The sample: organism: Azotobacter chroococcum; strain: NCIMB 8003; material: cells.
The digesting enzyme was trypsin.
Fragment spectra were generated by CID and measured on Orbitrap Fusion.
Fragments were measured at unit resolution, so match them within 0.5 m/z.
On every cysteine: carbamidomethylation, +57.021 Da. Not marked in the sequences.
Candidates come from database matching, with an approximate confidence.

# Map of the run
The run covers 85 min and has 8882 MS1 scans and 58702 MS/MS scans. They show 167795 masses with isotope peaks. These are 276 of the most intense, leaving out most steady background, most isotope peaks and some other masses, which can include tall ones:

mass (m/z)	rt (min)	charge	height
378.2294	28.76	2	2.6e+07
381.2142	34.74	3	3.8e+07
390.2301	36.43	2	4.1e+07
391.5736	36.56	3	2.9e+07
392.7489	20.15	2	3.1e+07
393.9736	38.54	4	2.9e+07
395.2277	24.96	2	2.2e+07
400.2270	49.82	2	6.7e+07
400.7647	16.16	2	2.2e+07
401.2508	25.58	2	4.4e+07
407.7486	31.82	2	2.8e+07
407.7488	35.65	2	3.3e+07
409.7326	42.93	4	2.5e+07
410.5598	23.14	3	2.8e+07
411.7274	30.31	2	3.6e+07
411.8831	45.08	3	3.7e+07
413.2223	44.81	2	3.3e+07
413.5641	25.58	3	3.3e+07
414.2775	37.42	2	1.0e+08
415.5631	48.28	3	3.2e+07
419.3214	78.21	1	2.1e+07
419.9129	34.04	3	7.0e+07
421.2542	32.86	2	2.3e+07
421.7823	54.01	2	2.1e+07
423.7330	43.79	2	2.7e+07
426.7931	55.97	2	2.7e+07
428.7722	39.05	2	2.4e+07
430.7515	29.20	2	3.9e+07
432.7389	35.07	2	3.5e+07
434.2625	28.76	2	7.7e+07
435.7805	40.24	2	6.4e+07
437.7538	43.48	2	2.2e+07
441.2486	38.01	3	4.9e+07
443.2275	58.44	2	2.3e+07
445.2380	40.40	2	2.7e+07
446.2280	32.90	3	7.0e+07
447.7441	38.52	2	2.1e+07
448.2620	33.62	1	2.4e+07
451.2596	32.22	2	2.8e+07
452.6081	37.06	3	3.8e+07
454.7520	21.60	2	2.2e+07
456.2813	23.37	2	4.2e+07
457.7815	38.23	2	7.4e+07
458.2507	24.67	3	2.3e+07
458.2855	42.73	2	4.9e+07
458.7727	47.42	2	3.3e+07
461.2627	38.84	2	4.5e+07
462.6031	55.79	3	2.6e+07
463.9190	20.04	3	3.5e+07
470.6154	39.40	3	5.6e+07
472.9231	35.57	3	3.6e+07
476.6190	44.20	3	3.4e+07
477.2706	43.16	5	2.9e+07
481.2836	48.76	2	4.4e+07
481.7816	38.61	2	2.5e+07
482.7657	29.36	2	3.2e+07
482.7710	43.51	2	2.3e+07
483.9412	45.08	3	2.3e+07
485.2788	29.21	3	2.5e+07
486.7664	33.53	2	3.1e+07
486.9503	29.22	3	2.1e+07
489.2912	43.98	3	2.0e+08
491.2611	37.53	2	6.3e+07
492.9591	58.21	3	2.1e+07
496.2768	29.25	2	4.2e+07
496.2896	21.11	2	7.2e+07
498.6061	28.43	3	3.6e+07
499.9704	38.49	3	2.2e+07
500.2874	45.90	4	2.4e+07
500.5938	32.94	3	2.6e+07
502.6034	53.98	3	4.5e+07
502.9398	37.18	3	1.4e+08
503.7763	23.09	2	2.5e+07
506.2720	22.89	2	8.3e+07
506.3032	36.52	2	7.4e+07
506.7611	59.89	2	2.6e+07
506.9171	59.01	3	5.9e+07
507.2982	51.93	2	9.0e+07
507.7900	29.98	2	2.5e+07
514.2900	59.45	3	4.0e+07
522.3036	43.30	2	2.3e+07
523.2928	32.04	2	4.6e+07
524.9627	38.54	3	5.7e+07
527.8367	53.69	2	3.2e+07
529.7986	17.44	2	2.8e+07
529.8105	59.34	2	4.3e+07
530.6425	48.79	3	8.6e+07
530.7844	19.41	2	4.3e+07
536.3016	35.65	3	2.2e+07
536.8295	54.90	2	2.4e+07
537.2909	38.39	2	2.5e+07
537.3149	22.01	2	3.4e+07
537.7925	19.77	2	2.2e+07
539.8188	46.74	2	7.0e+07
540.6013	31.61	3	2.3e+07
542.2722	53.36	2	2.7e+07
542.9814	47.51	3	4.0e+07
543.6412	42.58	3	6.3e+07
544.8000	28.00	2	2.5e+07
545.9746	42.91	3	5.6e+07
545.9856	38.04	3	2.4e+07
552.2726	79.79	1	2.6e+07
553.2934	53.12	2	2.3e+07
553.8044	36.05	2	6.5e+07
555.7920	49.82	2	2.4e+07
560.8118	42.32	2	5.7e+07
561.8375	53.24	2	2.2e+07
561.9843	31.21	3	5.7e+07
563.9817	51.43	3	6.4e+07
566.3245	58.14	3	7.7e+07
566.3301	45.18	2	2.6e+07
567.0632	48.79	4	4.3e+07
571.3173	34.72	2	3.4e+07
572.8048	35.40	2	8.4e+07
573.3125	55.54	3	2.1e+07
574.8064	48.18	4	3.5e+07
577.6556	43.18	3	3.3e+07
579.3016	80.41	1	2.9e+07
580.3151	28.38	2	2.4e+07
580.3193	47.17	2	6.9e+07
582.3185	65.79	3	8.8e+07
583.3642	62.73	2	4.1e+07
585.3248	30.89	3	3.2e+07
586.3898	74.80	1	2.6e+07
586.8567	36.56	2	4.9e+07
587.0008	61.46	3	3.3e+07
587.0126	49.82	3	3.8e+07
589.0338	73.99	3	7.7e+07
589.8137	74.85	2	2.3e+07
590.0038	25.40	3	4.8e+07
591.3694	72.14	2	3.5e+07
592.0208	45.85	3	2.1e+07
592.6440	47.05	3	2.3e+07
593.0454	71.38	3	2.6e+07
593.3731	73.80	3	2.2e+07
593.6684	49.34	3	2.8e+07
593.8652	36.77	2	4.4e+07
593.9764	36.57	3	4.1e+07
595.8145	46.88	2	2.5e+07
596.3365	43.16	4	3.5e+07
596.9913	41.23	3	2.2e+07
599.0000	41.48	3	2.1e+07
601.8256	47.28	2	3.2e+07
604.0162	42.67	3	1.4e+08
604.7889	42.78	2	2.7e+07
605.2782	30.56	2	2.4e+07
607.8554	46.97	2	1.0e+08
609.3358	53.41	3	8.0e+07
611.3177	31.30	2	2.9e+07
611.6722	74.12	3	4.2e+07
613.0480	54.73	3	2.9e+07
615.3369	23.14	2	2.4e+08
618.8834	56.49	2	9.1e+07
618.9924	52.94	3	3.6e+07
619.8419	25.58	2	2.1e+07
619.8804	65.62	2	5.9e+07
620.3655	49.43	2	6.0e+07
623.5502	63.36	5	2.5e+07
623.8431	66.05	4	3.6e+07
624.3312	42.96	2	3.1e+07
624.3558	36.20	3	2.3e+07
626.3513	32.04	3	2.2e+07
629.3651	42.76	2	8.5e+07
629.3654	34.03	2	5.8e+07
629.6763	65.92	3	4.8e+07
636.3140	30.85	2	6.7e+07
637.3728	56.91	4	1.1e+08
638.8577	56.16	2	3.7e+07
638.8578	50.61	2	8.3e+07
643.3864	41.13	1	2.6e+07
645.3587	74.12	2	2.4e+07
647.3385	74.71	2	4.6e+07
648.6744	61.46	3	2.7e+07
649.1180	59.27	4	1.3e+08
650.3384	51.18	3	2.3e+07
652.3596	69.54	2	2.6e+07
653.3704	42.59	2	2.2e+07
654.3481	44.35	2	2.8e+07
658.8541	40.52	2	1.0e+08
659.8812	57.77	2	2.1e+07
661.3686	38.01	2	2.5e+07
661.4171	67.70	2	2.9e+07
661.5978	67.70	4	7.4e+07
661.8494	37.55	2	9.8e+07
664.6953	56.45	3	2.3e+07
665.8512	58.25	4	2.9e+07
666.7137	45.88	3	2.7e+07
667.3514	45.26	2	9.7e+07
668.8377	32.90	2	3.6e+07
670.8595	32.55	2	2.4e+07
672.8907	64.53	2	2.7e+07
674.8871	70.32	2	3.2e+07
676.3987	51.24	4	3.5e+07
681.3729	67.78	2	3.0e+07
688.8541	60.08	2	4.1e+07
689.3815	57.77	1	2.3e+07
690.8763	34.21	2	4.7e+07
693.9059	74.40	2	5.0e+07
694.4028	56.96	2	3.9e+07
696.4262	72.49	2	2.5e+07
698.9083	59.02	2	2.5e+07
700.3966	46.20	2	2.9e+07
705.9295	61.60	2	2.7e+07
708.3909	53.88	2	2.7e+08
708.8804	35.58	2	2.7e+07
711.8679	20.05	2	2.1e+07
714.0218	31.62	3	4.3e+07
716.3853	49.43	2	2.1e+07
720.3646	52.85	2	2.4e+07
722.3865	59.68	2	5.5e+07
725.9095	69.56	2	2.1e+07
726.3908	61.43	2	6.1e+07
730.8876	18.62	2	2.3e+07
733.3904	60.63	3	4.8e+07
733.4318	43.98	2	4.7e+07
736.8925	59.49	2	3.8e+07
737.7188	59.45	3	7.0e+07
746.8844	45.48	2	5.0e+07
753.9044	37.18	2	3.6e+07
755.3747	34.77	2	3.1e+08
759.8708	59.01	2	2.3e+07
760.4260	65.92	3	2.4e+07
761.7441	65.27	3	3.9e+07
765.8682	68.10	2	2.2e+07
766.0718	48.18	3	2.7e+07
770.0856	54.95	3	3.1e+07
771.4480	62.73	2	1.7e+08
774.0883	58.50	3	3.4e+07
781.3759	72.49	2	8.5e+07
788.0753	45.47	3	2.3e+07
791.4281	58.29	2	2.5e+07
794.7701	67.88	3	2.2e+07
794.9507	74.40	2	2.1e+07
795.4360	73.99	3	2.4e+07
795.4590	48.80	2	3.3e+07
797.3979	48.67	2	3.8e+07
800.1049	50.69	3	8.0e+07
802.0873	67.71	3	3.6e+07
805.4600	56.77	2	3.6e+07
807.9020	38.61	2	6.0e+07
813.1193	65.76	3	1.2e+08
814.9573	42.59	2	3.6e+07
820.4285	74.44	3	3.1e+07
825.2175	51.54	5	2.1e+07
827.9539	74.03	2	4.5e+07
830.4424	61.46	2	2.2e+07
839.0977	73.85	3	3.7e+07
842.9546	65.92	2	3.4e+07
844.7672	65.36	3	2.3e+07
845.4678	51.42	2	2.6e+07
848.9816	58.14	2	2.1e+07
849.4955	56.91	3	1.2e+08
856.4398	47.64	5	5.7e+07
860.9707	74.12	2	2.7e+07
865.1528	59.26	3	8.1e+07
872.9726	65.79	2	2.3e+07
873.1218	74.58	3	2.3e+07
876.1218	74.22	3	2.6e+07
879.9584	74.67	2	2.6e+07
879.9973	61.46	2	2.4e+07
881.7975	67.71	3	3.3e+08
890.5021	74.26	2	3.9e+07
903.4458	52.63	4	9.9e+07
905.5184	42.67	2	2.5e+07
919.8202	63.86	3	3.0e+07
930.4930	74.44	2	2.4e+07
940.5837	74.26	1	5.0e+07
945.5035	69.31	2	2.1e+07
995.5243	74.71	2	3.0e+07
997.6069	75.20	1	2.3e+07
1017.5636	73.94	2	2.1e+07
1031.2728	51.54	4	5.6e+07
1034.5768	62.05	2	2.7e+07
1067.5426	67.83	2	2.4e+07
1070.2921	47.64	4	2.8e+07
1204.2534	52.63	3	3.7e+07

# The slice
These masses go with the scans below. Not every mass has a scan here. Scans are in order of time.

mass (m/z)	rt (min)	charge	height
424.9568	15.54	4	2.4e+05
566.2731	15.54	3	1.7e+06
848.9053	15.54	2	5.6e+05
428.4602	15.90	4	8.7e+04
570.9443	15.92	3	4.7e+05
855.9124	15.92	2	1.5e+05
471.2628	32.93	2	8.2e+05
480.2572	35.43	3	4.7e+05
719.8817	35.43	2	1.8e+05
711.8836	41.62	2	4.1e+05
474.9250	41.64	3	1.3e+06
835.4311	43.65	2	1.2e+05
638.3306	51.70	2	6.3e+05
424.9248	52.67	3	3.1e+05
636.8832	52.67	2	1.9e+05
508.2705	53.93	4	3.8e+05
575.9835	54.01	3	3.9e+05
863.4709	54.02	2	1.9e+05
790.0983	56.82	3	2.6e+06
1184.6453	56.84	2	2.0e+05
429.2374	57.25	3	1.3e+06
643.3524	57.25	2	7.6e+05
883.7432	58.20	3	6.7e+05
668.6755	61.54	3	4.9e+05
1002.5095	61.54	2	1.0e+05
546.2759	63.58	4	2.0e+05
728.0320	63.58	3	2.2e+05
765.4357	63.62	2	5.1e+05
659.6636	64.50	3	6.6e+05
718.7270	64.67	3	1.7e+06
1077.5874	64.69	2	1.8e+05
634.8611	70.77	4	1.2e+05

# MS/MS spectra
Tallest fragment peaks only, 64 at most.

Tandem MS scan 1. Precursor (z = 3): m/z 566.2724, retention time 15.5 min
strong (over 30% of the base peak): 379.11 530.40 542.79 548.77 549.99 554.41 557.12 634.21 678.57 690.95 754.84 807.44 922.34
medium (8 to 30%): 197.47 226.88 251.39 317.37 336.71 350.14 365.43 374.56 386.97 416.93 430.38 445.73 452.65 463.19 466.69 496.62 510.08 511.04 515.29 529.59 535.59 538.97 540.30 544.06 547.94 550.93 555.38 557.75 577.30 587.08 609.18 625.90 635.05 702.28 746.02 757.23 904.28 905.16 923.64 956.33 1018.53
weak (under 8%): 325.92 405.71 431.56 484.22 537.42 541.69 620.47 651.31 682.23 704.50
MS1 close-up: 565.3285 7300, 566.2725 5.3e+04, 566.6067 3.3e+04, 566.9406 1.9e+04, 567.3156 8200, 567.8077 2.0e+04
Rank 1: STKLHAHDETNQCR
P(correct): 99%
Annotation: 317.37 b3 or y2-H2O | 374.56 b10^3 | 430.38 b4 | 431.56 b4 M+1 | 445.73 b8^2 | 463.19 y3 | 530.40 y8^2 | 537.42 y13^3 | 577.30 y4 | 620.47 b6-H2O | 634.21 y10^2 | 678.57 y5 | 690.95 y11^2 | 754.84 y12^2 | 807.44 y6 | 922.34 y7

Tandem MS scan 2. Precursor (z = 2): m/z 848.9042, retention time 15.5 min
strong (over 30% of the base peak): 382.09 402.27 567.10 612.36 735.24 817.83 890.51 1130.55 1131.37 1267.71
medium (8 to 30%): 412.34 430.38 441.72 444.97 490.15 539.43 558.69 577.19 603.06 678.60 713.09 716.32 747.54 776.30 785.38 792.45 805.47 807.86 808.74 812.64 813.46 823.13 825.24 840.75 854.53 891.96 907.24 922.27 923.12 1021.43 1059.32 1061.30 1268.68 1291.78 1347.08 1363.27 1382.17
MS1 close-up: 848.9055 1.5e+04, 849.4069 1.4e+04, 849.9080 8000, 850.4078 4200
The same neutral mass as scan 1, in a different charge state and at about the same time. Shared peaks include scan 1's b4, y4, y5 and y7.
Rank 1: STKLHAHDETNQCR
P(correct): 99%
Annotation: 402.27 a4 | 412.34 b4-H2O | 430.38 b4 | 539.43 a5 | 567.10 b5 | 577.19 y4 | 678.60 y5 | 747.54 a7 | 805.47 y13^2 | 890.51 b8 | 922.27 y7 | 923.12 y7 M+1 | 1059.32 y8 | 1130.55 y9 | 1131.37 y9 M+1 | 1267.71 y10 | 1268.68 y10 M+1

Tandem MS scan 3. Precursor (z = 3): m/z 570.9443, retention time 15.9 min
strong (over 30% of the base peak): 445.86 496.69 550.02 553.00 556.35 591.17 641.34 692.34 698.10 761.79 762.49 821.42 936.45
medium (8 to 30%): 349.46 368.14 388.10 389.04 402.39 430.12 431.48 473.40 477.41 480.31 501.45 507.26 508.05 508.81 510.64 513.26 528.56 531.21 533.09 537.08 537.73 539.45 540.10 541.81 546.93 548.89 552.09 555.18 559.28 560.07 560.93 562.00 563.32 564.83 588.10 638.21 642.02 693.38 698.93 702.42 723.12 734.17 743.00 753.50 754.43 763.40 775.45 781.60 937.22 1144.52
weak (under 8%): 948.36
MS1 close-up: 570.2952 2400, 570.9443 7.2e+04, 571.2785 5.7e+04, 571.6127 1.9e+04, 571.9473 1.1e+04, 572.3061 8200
Relative to scan 1, this peptide measures about 14.02 Da heavier. Recurring here: that scan's b8^2. Moved by the same mass: scan 1's y3 to 477.41, y4 to 591.17, y5 to 692.34, y6 to 821.42, y7 to 936.45.
Rank 1: STKLHAHDETNQCR[+14.0157]
P(correct): 90%
Annotation: 445.86 b8^2 | 477.41 y3 | 501.45 b9-H2O^2 | 510.64 b9^2 | 591.17 y4 | 641.34 y10^2 | 692.34 y5 | 693.38 y5 M+1 | 698.10 y11^2 | 761.79 b13^2 or y12^2 | 775.45 b7 | 821.42 y6 | 936.45 y7 | 1144.52 y9

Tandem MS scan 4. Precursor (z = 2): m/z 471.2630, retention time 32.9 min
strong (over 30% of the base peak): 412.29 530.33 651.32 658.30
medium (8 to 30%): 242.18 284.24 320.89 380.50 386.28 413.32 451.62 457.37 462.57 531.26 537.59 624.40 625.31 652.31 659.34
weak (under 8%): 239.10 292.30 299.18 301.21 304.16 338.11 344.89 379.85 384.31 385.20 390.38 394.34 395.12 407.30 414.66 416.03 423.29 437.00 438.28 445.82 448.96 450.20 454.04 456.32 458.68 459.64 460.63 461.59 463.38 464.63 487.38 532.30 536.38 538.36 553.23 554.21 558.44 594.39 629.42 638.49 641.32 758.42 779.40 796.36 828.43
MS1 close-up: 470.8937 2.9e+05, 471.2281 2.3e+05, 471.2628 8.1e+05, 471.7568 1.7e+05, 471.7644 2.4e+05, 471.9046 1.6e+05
Rank 1: LGIQPEER
P(correct): 99%
Annotation: 284.24 b3 | 304.16 y2 | 320.89 y5-H2O^2 | 386.28 y6^2 | 394.34 b4-H2O | 412.29 b4 | 413.32 b4 M+1 | 462.57 parent-H2O^2 | 530.33 y4 | 531.26 y4 M+1 | 638.49 b6 | 641.32 y5-NH3 | 658.30 y5 | 659.34 y5 M+1 | 828.43 y7

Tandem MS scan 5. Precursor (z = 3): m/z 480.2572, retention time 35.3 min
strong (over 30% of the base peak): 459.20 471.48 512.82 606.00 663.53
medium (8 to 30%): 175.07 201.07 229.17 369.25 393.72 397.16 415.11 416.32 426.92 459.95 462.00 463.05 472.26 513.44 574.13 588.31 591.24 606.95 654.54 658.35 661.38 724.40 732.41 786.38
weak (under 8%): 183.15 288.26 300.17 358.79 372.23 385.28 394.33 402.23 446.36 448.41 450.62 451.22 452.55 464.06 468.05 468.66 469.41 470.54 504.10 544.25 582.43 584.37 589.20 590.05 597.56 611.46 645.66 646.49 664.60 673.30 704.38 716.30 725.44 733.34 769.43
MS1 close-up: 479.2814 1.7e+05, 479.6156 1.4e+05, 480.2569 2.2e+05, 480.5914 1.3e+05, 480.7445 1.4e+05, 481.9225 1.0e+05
Rank 1: LDGEPVM[+15.9949]VIGHQK
P(correct): 99%
Annotation: 201.07 a2 | 229.17 b2 | 397.16 b4-H2O | 415.11 b4 or y7^2 | 512.82 y9^2 | 582.43 y5 | 606.00 y11^2 | 654.54 y12-H2O^2 | 663.53 y12^2

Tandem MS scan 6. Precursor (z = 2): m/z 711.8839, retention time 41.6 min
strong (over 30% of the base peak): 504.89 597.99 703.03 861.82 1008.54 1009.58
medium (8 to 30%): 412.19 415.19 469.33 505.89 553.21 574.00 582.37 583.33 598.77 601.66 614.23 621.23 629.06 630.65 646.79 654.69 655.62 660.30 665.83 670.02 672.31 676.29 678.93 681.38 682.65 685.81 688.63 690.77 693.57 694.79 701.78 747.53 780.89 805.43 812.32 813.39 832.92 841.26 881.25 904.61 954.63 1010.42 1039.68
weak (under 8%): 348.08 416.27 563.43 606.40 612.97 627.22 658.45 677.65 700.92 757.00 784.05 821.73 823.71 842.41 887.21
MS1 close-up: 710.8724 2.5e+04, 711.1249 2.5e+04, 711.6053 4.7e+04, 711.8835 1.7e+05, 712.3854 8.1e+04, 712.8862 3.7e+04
Against scan 5, this peptide measures about 16.00 Da lighter. Shared peaks include scan 5's y5. Shifted by that mass, divided by the ion's charge: scan 5's y9^2 to 504.89, y11^2 to 597.99.
Rank 1: LDGEPVMVIGHQK
P(correct): 99%
Annotation: 412.19 y3 | 415.19 b4 | 416.27 b4 M+1 | 469.33 y4 | 504.89 y9^2 | 582.37 y5 | 583.33 y5 M+1 | 597.99 y11^2 | 681.38 y6 | 703.03 parent-H2O^2 | 812.32 y7 | 954.63 b9 | 1008.54 y9 | 1009.58 y9 M+1

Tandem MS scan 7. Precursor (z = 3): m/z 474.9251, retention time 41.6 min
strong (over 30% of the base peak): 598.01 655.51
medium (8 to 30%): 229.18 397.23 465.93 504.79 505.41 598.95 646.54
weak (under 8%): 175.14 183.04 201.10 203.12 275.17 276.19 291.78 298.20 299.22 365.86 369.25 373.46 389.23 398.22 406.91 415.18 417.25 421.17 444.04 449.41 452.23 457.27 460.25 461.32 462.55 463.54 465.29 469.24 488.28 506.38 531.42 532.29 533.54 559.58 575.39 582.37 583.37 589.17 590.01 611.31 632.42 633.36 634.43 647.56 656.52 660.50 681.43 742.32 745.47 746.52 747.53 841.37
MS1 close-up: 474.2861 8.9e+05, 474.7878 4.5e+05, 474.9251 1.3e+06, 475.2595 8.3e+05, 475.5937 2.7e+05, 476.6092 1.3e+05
The same neutral mass as scan 6, at another charge and at about the same time. The peaks in common include that scan's b4, y5, y9^2 and y11^2.
Rank 1: LDGEPVMVIGHQK
P(correct): 99%
Annotation: 201.10 a2 | 229.18 b2 | 397.23 b4-H2O | 398.22 b4-H2O M+1 | 406.91 y7^2 | 415.18 b4 | 504.79 y9^2 | 582.37 y5 | 583.37 y5 M+1 | 598.01 y11^2 | 611.31 b6 | 646.54 y12-H2O^2 | 655.51 y12^2

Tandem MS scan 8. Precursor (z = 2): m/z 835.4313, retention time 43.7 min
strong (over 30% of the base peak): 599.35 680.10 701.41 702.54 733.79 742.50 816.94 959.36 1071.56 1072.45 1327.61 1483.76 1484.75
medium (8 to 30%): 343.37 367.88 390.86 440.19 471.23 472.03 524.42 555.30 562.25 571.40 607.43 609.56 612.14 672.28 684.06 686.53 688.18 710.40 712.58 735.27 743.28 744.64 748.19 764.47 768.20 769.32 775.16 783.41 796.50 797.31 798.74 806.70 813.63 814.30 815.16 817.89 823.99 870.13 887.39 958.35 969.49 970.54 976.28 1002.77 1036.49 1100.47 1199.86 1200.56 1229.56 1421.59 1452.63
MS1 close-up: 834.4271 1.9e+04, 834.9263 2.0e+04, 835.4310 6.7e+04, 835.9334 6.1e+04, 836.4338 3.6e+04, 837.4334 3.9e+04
Rank 1: AIQEQMEQIQQRPA
P(correct): 99%
Annotation: 343.37 y3 | 471.23 y4 | 599.35 y5 | 701.41 b6 | 712.58 y6 | 742.50 b12^2 | 958.35 b8 | 969.49 y8 | 970.54 y8 M+1 | 1071.56 b9 | 1072.45 b9 M+1 | 1100.47 y9 | 1327.61 b11 | 1483.76 b12 | 1484.75 b12 M+1

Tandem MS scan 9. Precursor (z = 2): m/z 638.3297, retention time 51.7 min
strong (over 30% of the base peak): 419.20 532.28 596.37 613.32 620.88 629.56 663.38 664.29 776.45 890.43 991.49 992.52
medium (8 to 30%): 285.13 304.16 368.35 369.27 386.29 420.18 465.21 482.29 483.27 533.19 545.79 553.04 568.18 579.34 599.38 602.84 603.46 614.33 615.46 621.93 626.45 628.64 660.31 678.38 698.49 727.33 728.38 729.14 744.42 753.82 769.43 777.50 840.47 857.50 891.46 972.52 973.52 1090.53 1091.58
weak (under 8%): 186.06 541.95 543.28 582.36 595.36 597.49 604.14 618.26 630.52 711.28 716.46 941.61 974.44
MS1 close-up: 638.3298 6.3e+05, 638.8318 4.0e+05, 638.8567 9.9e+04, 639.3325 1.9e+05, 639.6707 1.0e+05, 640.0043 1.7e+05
Rank 1: ANVTNLMLDER
P(correct): 99%
Annotation: 186.06 b2 | 285.13 b3 | 304.16 y2 | 386.29 b4 | 419.20 y3 | 420.18 y3 M+1 | 482.29 b5-H2O | 483.27 b5-NH3 | 532.28 y4 | 533.19 y4 M+1 | 545.79 y9^2 | 595.36 b6-H2O | 602.84 y10^2 | 613.32 b6 | 614.33 b6 M+1 | 629.56 parent-H2O^2 | 663.38 y5 | 664.29 y5 M+1 | 716.46 a7 | 727.33 b7-NH3 | 728.38 b7-NH3 M+1 | 744.42 b7 | 776.45 y6 | 777.50 y6 M+1 | 840.47 b8-NH3 | 857.50 b8 | 890.43 y7 | 891.46 y7 M+1 | 972.52 b9 | 991.49 y8 | 992.52 y8 M+1 | 1090.53 y9 | 1091.58 y9 M+1

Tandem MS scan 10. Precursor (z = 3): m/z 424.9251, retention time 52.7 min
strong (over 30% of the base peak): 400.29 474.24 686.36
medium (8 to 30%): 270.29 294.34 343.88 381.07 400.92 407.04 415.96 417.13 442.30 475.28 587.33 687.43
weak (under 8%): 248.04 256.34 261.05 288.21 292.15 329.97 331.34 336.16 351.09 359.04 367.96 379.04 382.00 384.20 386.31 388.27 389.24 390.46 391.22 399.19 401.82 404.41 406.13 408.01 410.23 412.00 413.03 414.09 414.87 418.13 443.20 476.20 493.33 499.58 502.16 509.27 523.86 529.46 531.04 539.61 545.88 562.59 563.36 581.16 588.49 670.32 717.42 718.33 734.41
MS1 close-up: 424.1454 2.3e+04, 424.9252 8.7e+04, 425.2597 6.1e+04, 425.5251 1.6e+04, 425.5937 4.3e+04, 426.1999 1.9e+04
Rank 1: RIATPFLGELR
P(correct): 99%
Annotation: 270.29 b5^2 or b2 | 288.21 y2 | 294.34 y5^2 | 343.88 b6^2 | 399.19 y3-H2O | 400.29 b7^2 | 417.13 y3 | 418.13 y3 M+1 | 442.30 b4 | 443.20 b4 M+1 | 474.24 y4 | 475.28 y4 M+1 | 587.33 y5 | 588.49 y5 M+1 | 686.36 b6 | 687.43 b6 M+1 | 734.41 y6

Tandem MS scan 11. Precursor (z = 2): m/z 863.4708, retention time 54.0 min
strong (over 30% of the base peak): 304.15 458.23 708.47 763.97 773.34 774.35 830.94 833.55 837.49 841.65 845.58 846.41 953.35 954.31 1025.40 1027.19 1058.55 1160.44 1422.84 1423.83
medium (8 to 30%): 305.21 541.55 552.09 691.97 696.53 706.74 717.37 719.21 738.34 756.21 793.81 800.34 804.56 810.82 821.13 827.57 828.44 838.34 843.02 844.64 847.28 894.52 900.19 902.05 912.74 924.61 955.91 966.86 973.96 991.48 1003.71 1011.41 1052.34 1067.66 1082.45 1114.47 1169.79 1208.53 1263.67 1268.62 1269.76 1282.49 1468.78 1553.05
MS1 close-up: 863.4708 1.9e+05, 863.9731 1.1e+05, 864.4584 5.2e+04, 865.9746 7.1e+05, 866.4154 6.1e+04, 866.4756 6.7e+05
Rank 1: TRAEPLGIDVVVGDER
P(correct): 90%
Annotation: 304.15 y2 | 458.23 b4 | 708.47 b7-NH3 | 773.34 y7 | 774.35 y7 M+1 | 953.35 b9 | 1058.55 y10 | 1268.62 y12 | 1422.84 b14 | 1423.83 b14 M+1 | 1468.78 y14

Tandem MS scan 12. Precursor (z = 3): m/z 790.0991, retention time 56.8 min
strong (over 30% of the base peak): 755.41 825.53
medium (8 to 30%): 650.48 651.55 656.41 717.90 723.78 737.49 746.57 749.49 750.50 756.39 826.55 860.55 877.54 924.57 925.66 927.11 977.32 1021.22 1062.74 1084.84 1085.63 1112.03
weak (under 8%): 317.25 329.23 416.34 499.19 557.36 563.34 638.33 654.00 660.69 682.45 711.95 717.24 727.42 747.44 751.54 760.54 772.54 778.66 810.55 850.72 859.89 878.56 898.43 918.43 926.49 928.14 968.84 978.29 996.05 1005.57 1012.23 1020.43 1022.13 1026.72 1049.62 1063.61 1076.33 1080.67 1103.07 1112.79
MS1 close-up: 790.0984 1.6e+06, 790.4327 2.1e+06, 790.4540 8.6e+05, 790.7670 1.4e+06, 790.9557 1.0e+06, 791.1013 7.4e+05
Rank 1: SIQSTGFKSLQEGQQVSFVAVK
P(correct): 99%
Annotation: 317.25 y3 | 329.23 b3 | 557.36 b6-NH3 | 563.34 y5 | 650.48 y6 | 651.55 y6 M+1 | 654.00 b12^2 | 682.45 b13^2 | 723.78 y20^3 | 737.49 b14-H2O^2 | 746.57 b14^2 | 749.49 y7 | 750.50 y7 M+1 | 755.41 y21-H2O^3 | 760.54 y14^2 | 810.55 b15^2 | 877.54 y8 | 878.56 y8 M+1 | 977.32 y18^2 or b18^2 | 1005.57 y9 | 1026.72 b19^2 | 1049.62 b10 | 1062.74 y10 | 1063.61 y10 M+1 | 1084.84 y20^2 | 1112.03 b21^2

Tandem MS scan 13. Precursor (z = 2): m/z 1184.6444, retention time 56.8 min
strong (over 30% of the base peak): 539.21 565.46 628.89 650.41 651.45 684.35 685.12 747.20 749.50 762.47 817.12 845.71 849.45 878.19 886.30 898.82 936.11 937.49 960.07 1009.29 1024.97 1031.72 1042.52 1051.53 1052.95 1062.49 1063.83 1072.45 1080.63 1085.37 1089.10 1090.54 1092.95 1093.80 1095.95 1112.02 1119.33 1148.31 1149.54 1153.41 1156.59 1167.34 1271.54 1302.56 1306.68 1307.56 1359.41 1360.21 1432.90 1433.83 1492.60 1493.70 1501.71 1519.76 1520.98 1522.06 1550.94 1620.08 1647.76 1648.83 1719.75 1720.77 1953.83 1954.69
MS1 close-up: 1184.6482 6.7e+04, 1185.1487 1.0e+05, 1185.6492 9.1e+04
The same neutral mass as scan 12, at another charge and at about the same time. The peaks in common include that scan's y6, y7 and y10.
Rank 1: SIQSTGFKSLQEGQQVSFVAVK
P(correct): 90%
Annotation: 650.41 y6 | 749.50 y7 | 849.45 b8 | 1062.49 y10 | 1306.68 b12 | 1432.90 y13 | 1433.83 y13 M+1 | 1519.76 y14 | 1647.76 y15

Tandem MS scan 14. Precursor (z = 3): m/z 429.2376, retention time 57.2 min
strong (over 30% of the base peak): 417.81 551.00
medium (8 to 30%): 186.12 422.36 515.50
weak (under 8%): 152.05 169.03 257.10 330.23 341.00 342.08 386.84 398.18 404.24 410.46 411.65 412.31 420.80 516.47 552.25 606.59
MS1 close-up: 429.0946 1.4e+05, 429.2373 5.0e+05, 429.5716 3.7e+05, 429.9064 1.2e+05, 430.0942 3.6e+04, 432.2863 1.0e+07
Rank 1: GQAWALSHFLR
P(correct): 99%
Annotation: 169.03 b2-NH3 | 186.12 b2 | 257.10 b3 | 330.23 y5^2 | 386.84 y6^2 | 422.36 y7^2 | 515.50 y8^2 | 551.00 y9^2

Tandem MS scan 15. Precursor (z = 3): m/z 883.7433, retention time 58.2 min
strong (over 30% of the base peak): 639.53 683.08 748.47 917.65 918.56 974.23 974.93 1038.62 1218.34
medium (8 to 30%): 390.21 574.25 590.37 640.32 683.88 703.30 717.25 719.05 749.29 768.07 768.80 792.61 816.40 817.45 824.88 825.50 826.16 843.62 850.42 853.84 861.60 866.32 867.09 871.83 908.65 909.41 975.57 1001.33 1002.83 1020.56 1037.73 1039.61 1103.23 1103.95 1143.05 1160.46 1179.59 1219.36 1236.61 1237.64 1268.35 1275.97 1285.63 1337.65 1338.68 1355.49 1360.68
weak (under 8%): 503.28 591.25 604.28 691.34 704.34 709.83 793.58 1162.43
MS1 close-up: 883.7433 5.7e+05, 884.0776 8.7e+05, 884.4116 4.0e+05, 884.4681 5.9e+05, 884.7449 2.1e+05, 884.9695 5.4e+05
Rank 1: VDDDEELGQNGISPFDDNDKDALK
P(correct): 99%
Annotation: 574.25 b5 or y5 | 639.53 y11^2 | 683.08 y12^2 | 703.30 b6 | 768.07 y14^2 | 816.40 b7 | 817.45 b7 M+1 | 824.88 y15^2 | 866.32 b16^2 | 917.65 y17^2 | 974.23 y18^2 | 1001.33 b9 | 1038.62 y19^2 or b19^2 | 1103.23 y20^2 | 1160.46 y21^2 or b21^2 | 1162.43 y10-H2O | 1218.34 y22^2 | 1275.97 y23^2 | 1285.63 b12

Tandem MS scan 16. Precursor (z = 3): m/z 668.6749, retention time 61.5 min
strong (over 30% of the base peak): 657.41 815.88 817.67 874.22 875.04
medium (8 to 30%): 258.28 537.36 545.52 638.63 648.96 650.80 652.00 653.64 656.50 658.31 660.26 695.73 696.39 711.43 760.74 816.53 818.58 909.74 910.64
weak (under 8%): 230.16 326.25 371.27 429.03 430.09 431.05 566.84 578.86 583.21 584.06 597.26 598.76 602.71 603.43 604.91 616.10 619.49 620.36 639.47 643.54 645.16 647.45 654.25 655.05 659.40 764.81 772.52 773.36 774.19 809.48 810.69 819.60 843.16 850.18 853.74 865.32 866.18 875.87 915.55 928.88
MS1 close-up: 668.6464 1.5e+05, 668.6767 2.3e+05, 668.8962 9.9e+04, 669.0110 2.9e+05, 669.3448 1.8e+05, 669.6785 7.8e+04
Rank 1: WALNEDAMGTEKLAEGIR
P(correct): 99%
Annotation: 230.16 a2 | 258.28 b2 | 371.27 b3 | 537.36 y10^2 | 545.52 y5 or b10^2 | 638.63 y12^2 | 711.43 b6-H2O | 760.74 y14^2 | 817.67 y15^2 | 874.22 y16^2 | 909.74 y17^2

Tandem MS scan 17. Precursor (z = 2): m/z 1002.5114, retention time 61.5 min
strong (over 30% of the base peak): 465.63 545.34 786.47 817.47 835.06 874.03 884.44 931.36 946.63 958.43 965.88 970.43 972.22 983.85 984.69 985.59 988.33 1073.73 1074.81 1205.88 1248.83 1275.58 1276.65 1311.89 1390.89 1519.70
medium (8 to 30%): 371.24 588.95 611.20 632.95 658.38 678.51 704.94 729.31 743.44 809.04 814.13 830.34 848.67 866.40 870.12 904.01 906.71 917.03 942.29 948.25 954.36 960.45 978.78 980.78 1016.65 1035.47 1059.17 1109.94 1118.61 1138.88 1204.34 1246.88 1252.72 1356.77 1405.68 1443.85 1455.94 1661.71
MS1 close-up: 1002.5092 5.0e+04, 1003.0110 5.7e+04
Same neutral mass as scan 16, in a different charge state and at about the same time. The peaks in common include scan 16's b3, y15^2 and y16^2.
Rank 1: WALNEDAMGTEKLAEGIR
P(correct): 99%
Annotation: 371.24 b3 | 545.34 y5 | 658.38 y6 | 729.31 b6 | 786.47 y7 | 817.47 y15^2 | 830.34 b15^2 | 874.03 y16^2 | 931.36 b8 | 970.43 b9-H2O | 988.33 b9 | 1016.65 y9 | 1073.73 y10 | 1074.81 y10 M+1 | 1275.58 y12 | 1276.65 y12 M+1 | 1390.89 y13 | 1519.70 y14

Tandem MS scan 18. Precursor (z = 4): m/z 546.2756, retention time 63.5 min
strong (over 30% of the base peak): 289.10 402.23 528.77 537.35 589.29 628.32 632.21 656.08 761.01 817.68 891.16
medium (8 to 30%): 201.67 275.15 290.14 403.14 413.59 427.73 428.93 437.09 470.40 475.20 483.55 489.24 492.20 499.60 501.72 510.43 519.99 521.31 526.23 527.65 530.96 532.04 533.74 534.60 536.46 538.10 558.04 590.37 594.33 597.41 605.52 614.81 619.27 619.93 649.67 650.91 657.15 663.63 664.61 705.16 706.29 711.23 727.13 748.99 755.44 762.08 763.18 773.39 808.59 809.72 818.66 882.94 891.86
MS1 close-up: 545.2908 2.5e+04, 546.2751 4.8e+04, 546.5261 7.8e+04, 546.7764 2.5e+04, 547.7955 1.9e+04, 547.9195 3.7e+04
Rank 1: RSDDDPSVTDRFELFIGGR
P(correct): 99%
Annotation: 289.10 y3 | 402.23 y4 | 403.14 y4 M+1 | 589.29 b5 | 590.37 b5 M+1 | 605.52 y10^2 | 632.21 b16^3 | 656.08 y11^2 | 748.99 y13^2 | 761.01 b13^2 | 773.39 b7 or y7-H2O | 817.68 b14^2 | 891.16 b15^2

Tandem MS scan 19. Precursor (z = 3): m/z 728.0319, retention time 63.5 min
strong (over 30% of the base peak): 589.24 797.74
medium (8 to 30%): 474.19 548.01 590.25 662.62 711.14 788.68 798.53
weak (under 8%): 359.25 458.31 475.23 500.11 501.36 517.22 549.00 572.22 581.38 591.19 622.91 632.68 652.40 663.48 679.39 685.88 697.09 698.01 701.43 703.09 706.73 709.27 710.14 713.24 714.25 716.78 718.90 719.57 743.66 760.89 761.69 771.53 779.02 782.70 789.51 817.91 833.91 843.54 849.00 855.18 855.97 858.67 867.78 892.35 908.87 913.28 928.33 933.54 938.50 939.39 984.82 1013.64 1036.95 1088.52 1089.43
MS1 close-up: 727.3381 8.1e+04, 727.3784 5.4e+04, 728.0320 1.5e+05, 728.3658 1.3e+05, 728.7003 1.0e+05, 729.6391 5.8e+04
Rank 1: RSDDDPSVTDRFELFIGGR
P(correct): 99%
Annotation: 359.25 b3 | 474.19 b4 | 475.23 b4 M+1 | 548.01 y9^2 | 589.24 b5 | 590.25 b5 M+1 | 662.62 y6 | 663.48 y6 M+1 | 788.68 y14-H2O^2 | 797.74 y14^2 | 1088.52 b10 | 1089.43 b10 M+1

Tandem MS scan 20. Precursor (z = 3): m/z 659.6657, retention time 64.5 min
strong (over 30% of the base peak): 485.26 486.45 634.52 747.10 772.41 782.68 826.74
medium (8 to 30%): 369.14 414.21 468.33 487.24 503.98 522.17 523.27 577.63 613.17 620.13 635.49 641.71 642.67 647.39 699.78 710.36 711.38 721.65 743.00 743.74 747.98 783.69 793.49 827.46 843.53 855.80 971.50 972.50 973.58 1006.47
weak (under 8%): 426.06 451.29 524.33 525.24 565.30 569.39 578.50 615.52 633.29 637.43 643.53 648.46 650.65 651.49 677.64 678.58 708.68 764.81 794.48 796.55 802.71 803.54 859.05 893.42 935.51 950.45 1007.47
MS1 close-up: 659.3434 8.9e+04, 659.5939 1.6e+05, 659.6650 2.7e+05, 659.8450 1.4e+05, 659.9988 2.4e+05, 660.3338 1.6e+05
Rank 1: ADQVAPGAPGAAPFWSYSGK
P(correct): 80%
Annotation: 414.21 b4 | 468.33 b11^2 or b5-NH3 | 485.26 b5 | 486.45 y8^2 | 503.98 b12^2 | 565.30 b6-NH3 | 634.52 y12^2 | 747.10 y15^2 | 782.68 y16^2 | 935.51 b11 | 971.50 y8 | 972.50 y8 M+1 | 1006.47 b12 | 1007.47 b12 M+1

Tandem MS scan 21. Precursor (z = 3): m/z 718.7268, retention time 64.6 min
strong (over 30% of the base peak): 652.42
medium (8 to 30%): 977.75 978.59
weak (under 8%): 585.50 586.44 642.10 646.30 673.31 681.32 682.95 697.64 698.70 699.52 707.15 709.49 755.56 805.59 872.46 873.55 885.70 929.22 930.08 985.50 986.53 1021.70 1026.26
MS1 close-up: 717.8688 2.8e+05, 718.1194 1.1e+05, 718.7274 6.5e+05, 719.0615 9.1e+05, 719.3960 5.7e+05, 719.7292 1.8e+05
Rank 1: ISPSCTLILPYHVALDQAR
P(correct): 99%
Annotation: 585.50 y10^2 | 642.10 y11^2 | 646.30 b6 | 652.42 y17^3 | 681.32 y18^3 | 698.70 y12^2 | 977.75 y17^2

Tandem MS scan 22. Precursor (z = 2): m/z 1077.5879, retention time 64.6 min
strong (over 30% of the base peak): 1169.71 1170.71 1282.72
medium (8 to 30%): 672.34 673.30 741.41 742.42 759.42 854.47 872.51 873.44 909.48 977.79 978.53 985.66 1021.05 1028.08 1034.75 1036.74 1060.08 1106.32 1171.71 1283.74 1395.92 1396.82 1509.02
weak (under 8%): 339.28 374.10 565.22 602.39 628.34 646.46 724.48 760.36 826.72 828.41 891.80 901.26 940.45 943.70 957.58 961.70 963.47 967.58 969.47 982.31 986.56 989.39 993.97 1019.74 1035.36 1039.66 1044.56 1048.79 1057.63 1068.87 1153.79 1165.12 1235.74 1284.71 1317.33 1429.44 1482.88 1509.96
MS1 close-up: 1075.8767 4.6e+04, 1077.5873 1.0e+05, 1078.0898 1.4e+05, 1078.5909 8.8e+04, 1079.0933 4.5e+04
Rank 1: ISPSCTLILPYHVALDQAR
P(correct): 99%
Annotation: 602.39 y5 | 628.34 b6-H2O | 646.46 b6 | 741.41 b7-H2O | 759.42 b7 | 760.36 b7 M+1 | 854.47 b8-H2O | 872.51 b8 | 909.48 y8 | 957.58 a9 | 967.58 b9-H2O | 977.79 y17^2 | 985.66 b9 | 986.56 b9 M+1 | 1021.05 y18^2 | 1169.71 y10 | 1170.71 y10 M+1 | 1282.72 y11 | 1283.74 y11 M+1 | 1395.92 y12 | 1396.82 y12 M+1 | 1509.02 y13 | 1509.96 y13 M+1

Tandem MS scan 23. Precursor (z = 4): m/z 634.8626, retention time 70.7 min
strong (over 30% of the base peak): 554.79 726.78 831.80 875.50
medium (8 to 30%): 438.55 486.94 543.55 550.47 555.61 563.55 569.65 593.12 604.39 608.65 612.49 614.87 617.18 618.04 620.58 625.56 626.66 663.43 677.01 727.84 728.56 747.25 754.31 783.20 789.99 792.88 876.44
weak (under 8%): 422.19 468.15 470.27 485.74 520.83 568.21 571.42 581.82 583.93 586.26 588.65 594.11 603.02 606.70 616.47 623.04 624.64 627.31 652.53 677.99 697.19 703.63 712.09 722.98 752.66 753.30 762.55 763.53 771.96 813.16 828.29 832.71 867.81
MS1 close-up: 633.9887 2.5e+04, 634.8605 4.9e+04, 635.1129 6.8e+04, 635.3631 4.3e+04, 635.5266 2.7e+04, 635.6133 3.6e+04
Rank 1: KPPQVPDIPIVSPTRDVEVFRF
P(correct): 90%
Annotation: 486.94 b9^2 | 543.55 b10^2 | 550.47 b5 | 554.79 y14^3 | 568.21 y4 | 593.12 b11^2 | 677.01 y11^2 | 726.78 y12^2 | 762.55 b7 | 783.20 y13^2 | 831.80 y14^2 | 875.50 b8 | 876.44 b8 M+1

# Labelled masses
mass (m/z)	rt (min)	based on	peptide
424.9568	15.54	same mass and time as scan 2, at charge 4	STKLHAHDETNQCR
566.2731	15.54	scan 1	STKLHAHDETNQCR
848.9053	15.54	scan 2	STKLHAHDETNQCR
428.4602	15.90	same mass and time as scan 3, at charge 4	STKLHAHDETNQCR[+14.0157]
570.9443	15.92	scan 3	STKLHAHDETNQCR[+14.0157]
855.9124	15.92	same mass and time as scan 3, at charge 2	STKLHAHDETNQCR[+14.0157]
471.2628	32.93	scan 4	LGIQPEER
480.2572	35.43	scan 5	LDGEPVM[+15.9949]VIGHQK
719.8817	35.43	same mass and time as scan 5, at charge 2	LDGEPVM[+15.9949]VIGHQK
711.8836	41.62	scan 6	LDGEPVMVIGHQK
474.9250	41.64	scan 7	LDGEPVMVIGHQK
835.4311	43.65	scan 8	AIQEQMEQIQQRPA
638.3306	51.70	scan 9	ANVTNLMLDER
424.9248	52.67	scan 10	RIATPFLGELR
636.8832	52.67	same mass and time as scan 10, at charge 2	RIATPFLGELR
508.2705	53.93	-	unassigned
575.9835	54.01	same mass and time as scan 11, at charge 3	TRAEPLGIDVVVGDER
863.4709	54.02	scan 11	TRAEPLGIDVVVGDER
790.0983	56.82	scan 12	SIQSTGFKSLQEGQQVSFVAVK
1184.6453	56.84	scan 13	SIQSTGFKSLQEGQQVSFVAVK
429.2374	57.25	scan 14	GQAWALSHFLR
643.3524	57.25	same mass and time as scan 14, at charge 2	GQAWALSHFLR
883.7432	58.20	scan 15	VDDDEELGQNGISPFDDNDKDALK
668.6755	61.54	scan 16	WALNEDAMGTEKLAEGIR
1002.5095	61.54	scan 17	WALNEDAMGTEKLAEGIR
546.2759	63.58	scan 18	RSDDDPSVTDRFELFIGGR
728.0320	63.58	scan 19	RSDDDPSVTDRFELFIGGR
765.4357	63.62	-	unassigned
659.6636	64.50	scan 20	ADQVAPGAPGAAPFWSYSGK (uncertain)
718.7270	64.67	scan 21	ISPSCTLILPYHVALDQAR
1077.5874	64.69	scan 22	ISPSCTLILPYHVALDQAR
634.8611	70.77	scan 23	KPPQVPDIPIVSPTRDVEVFRF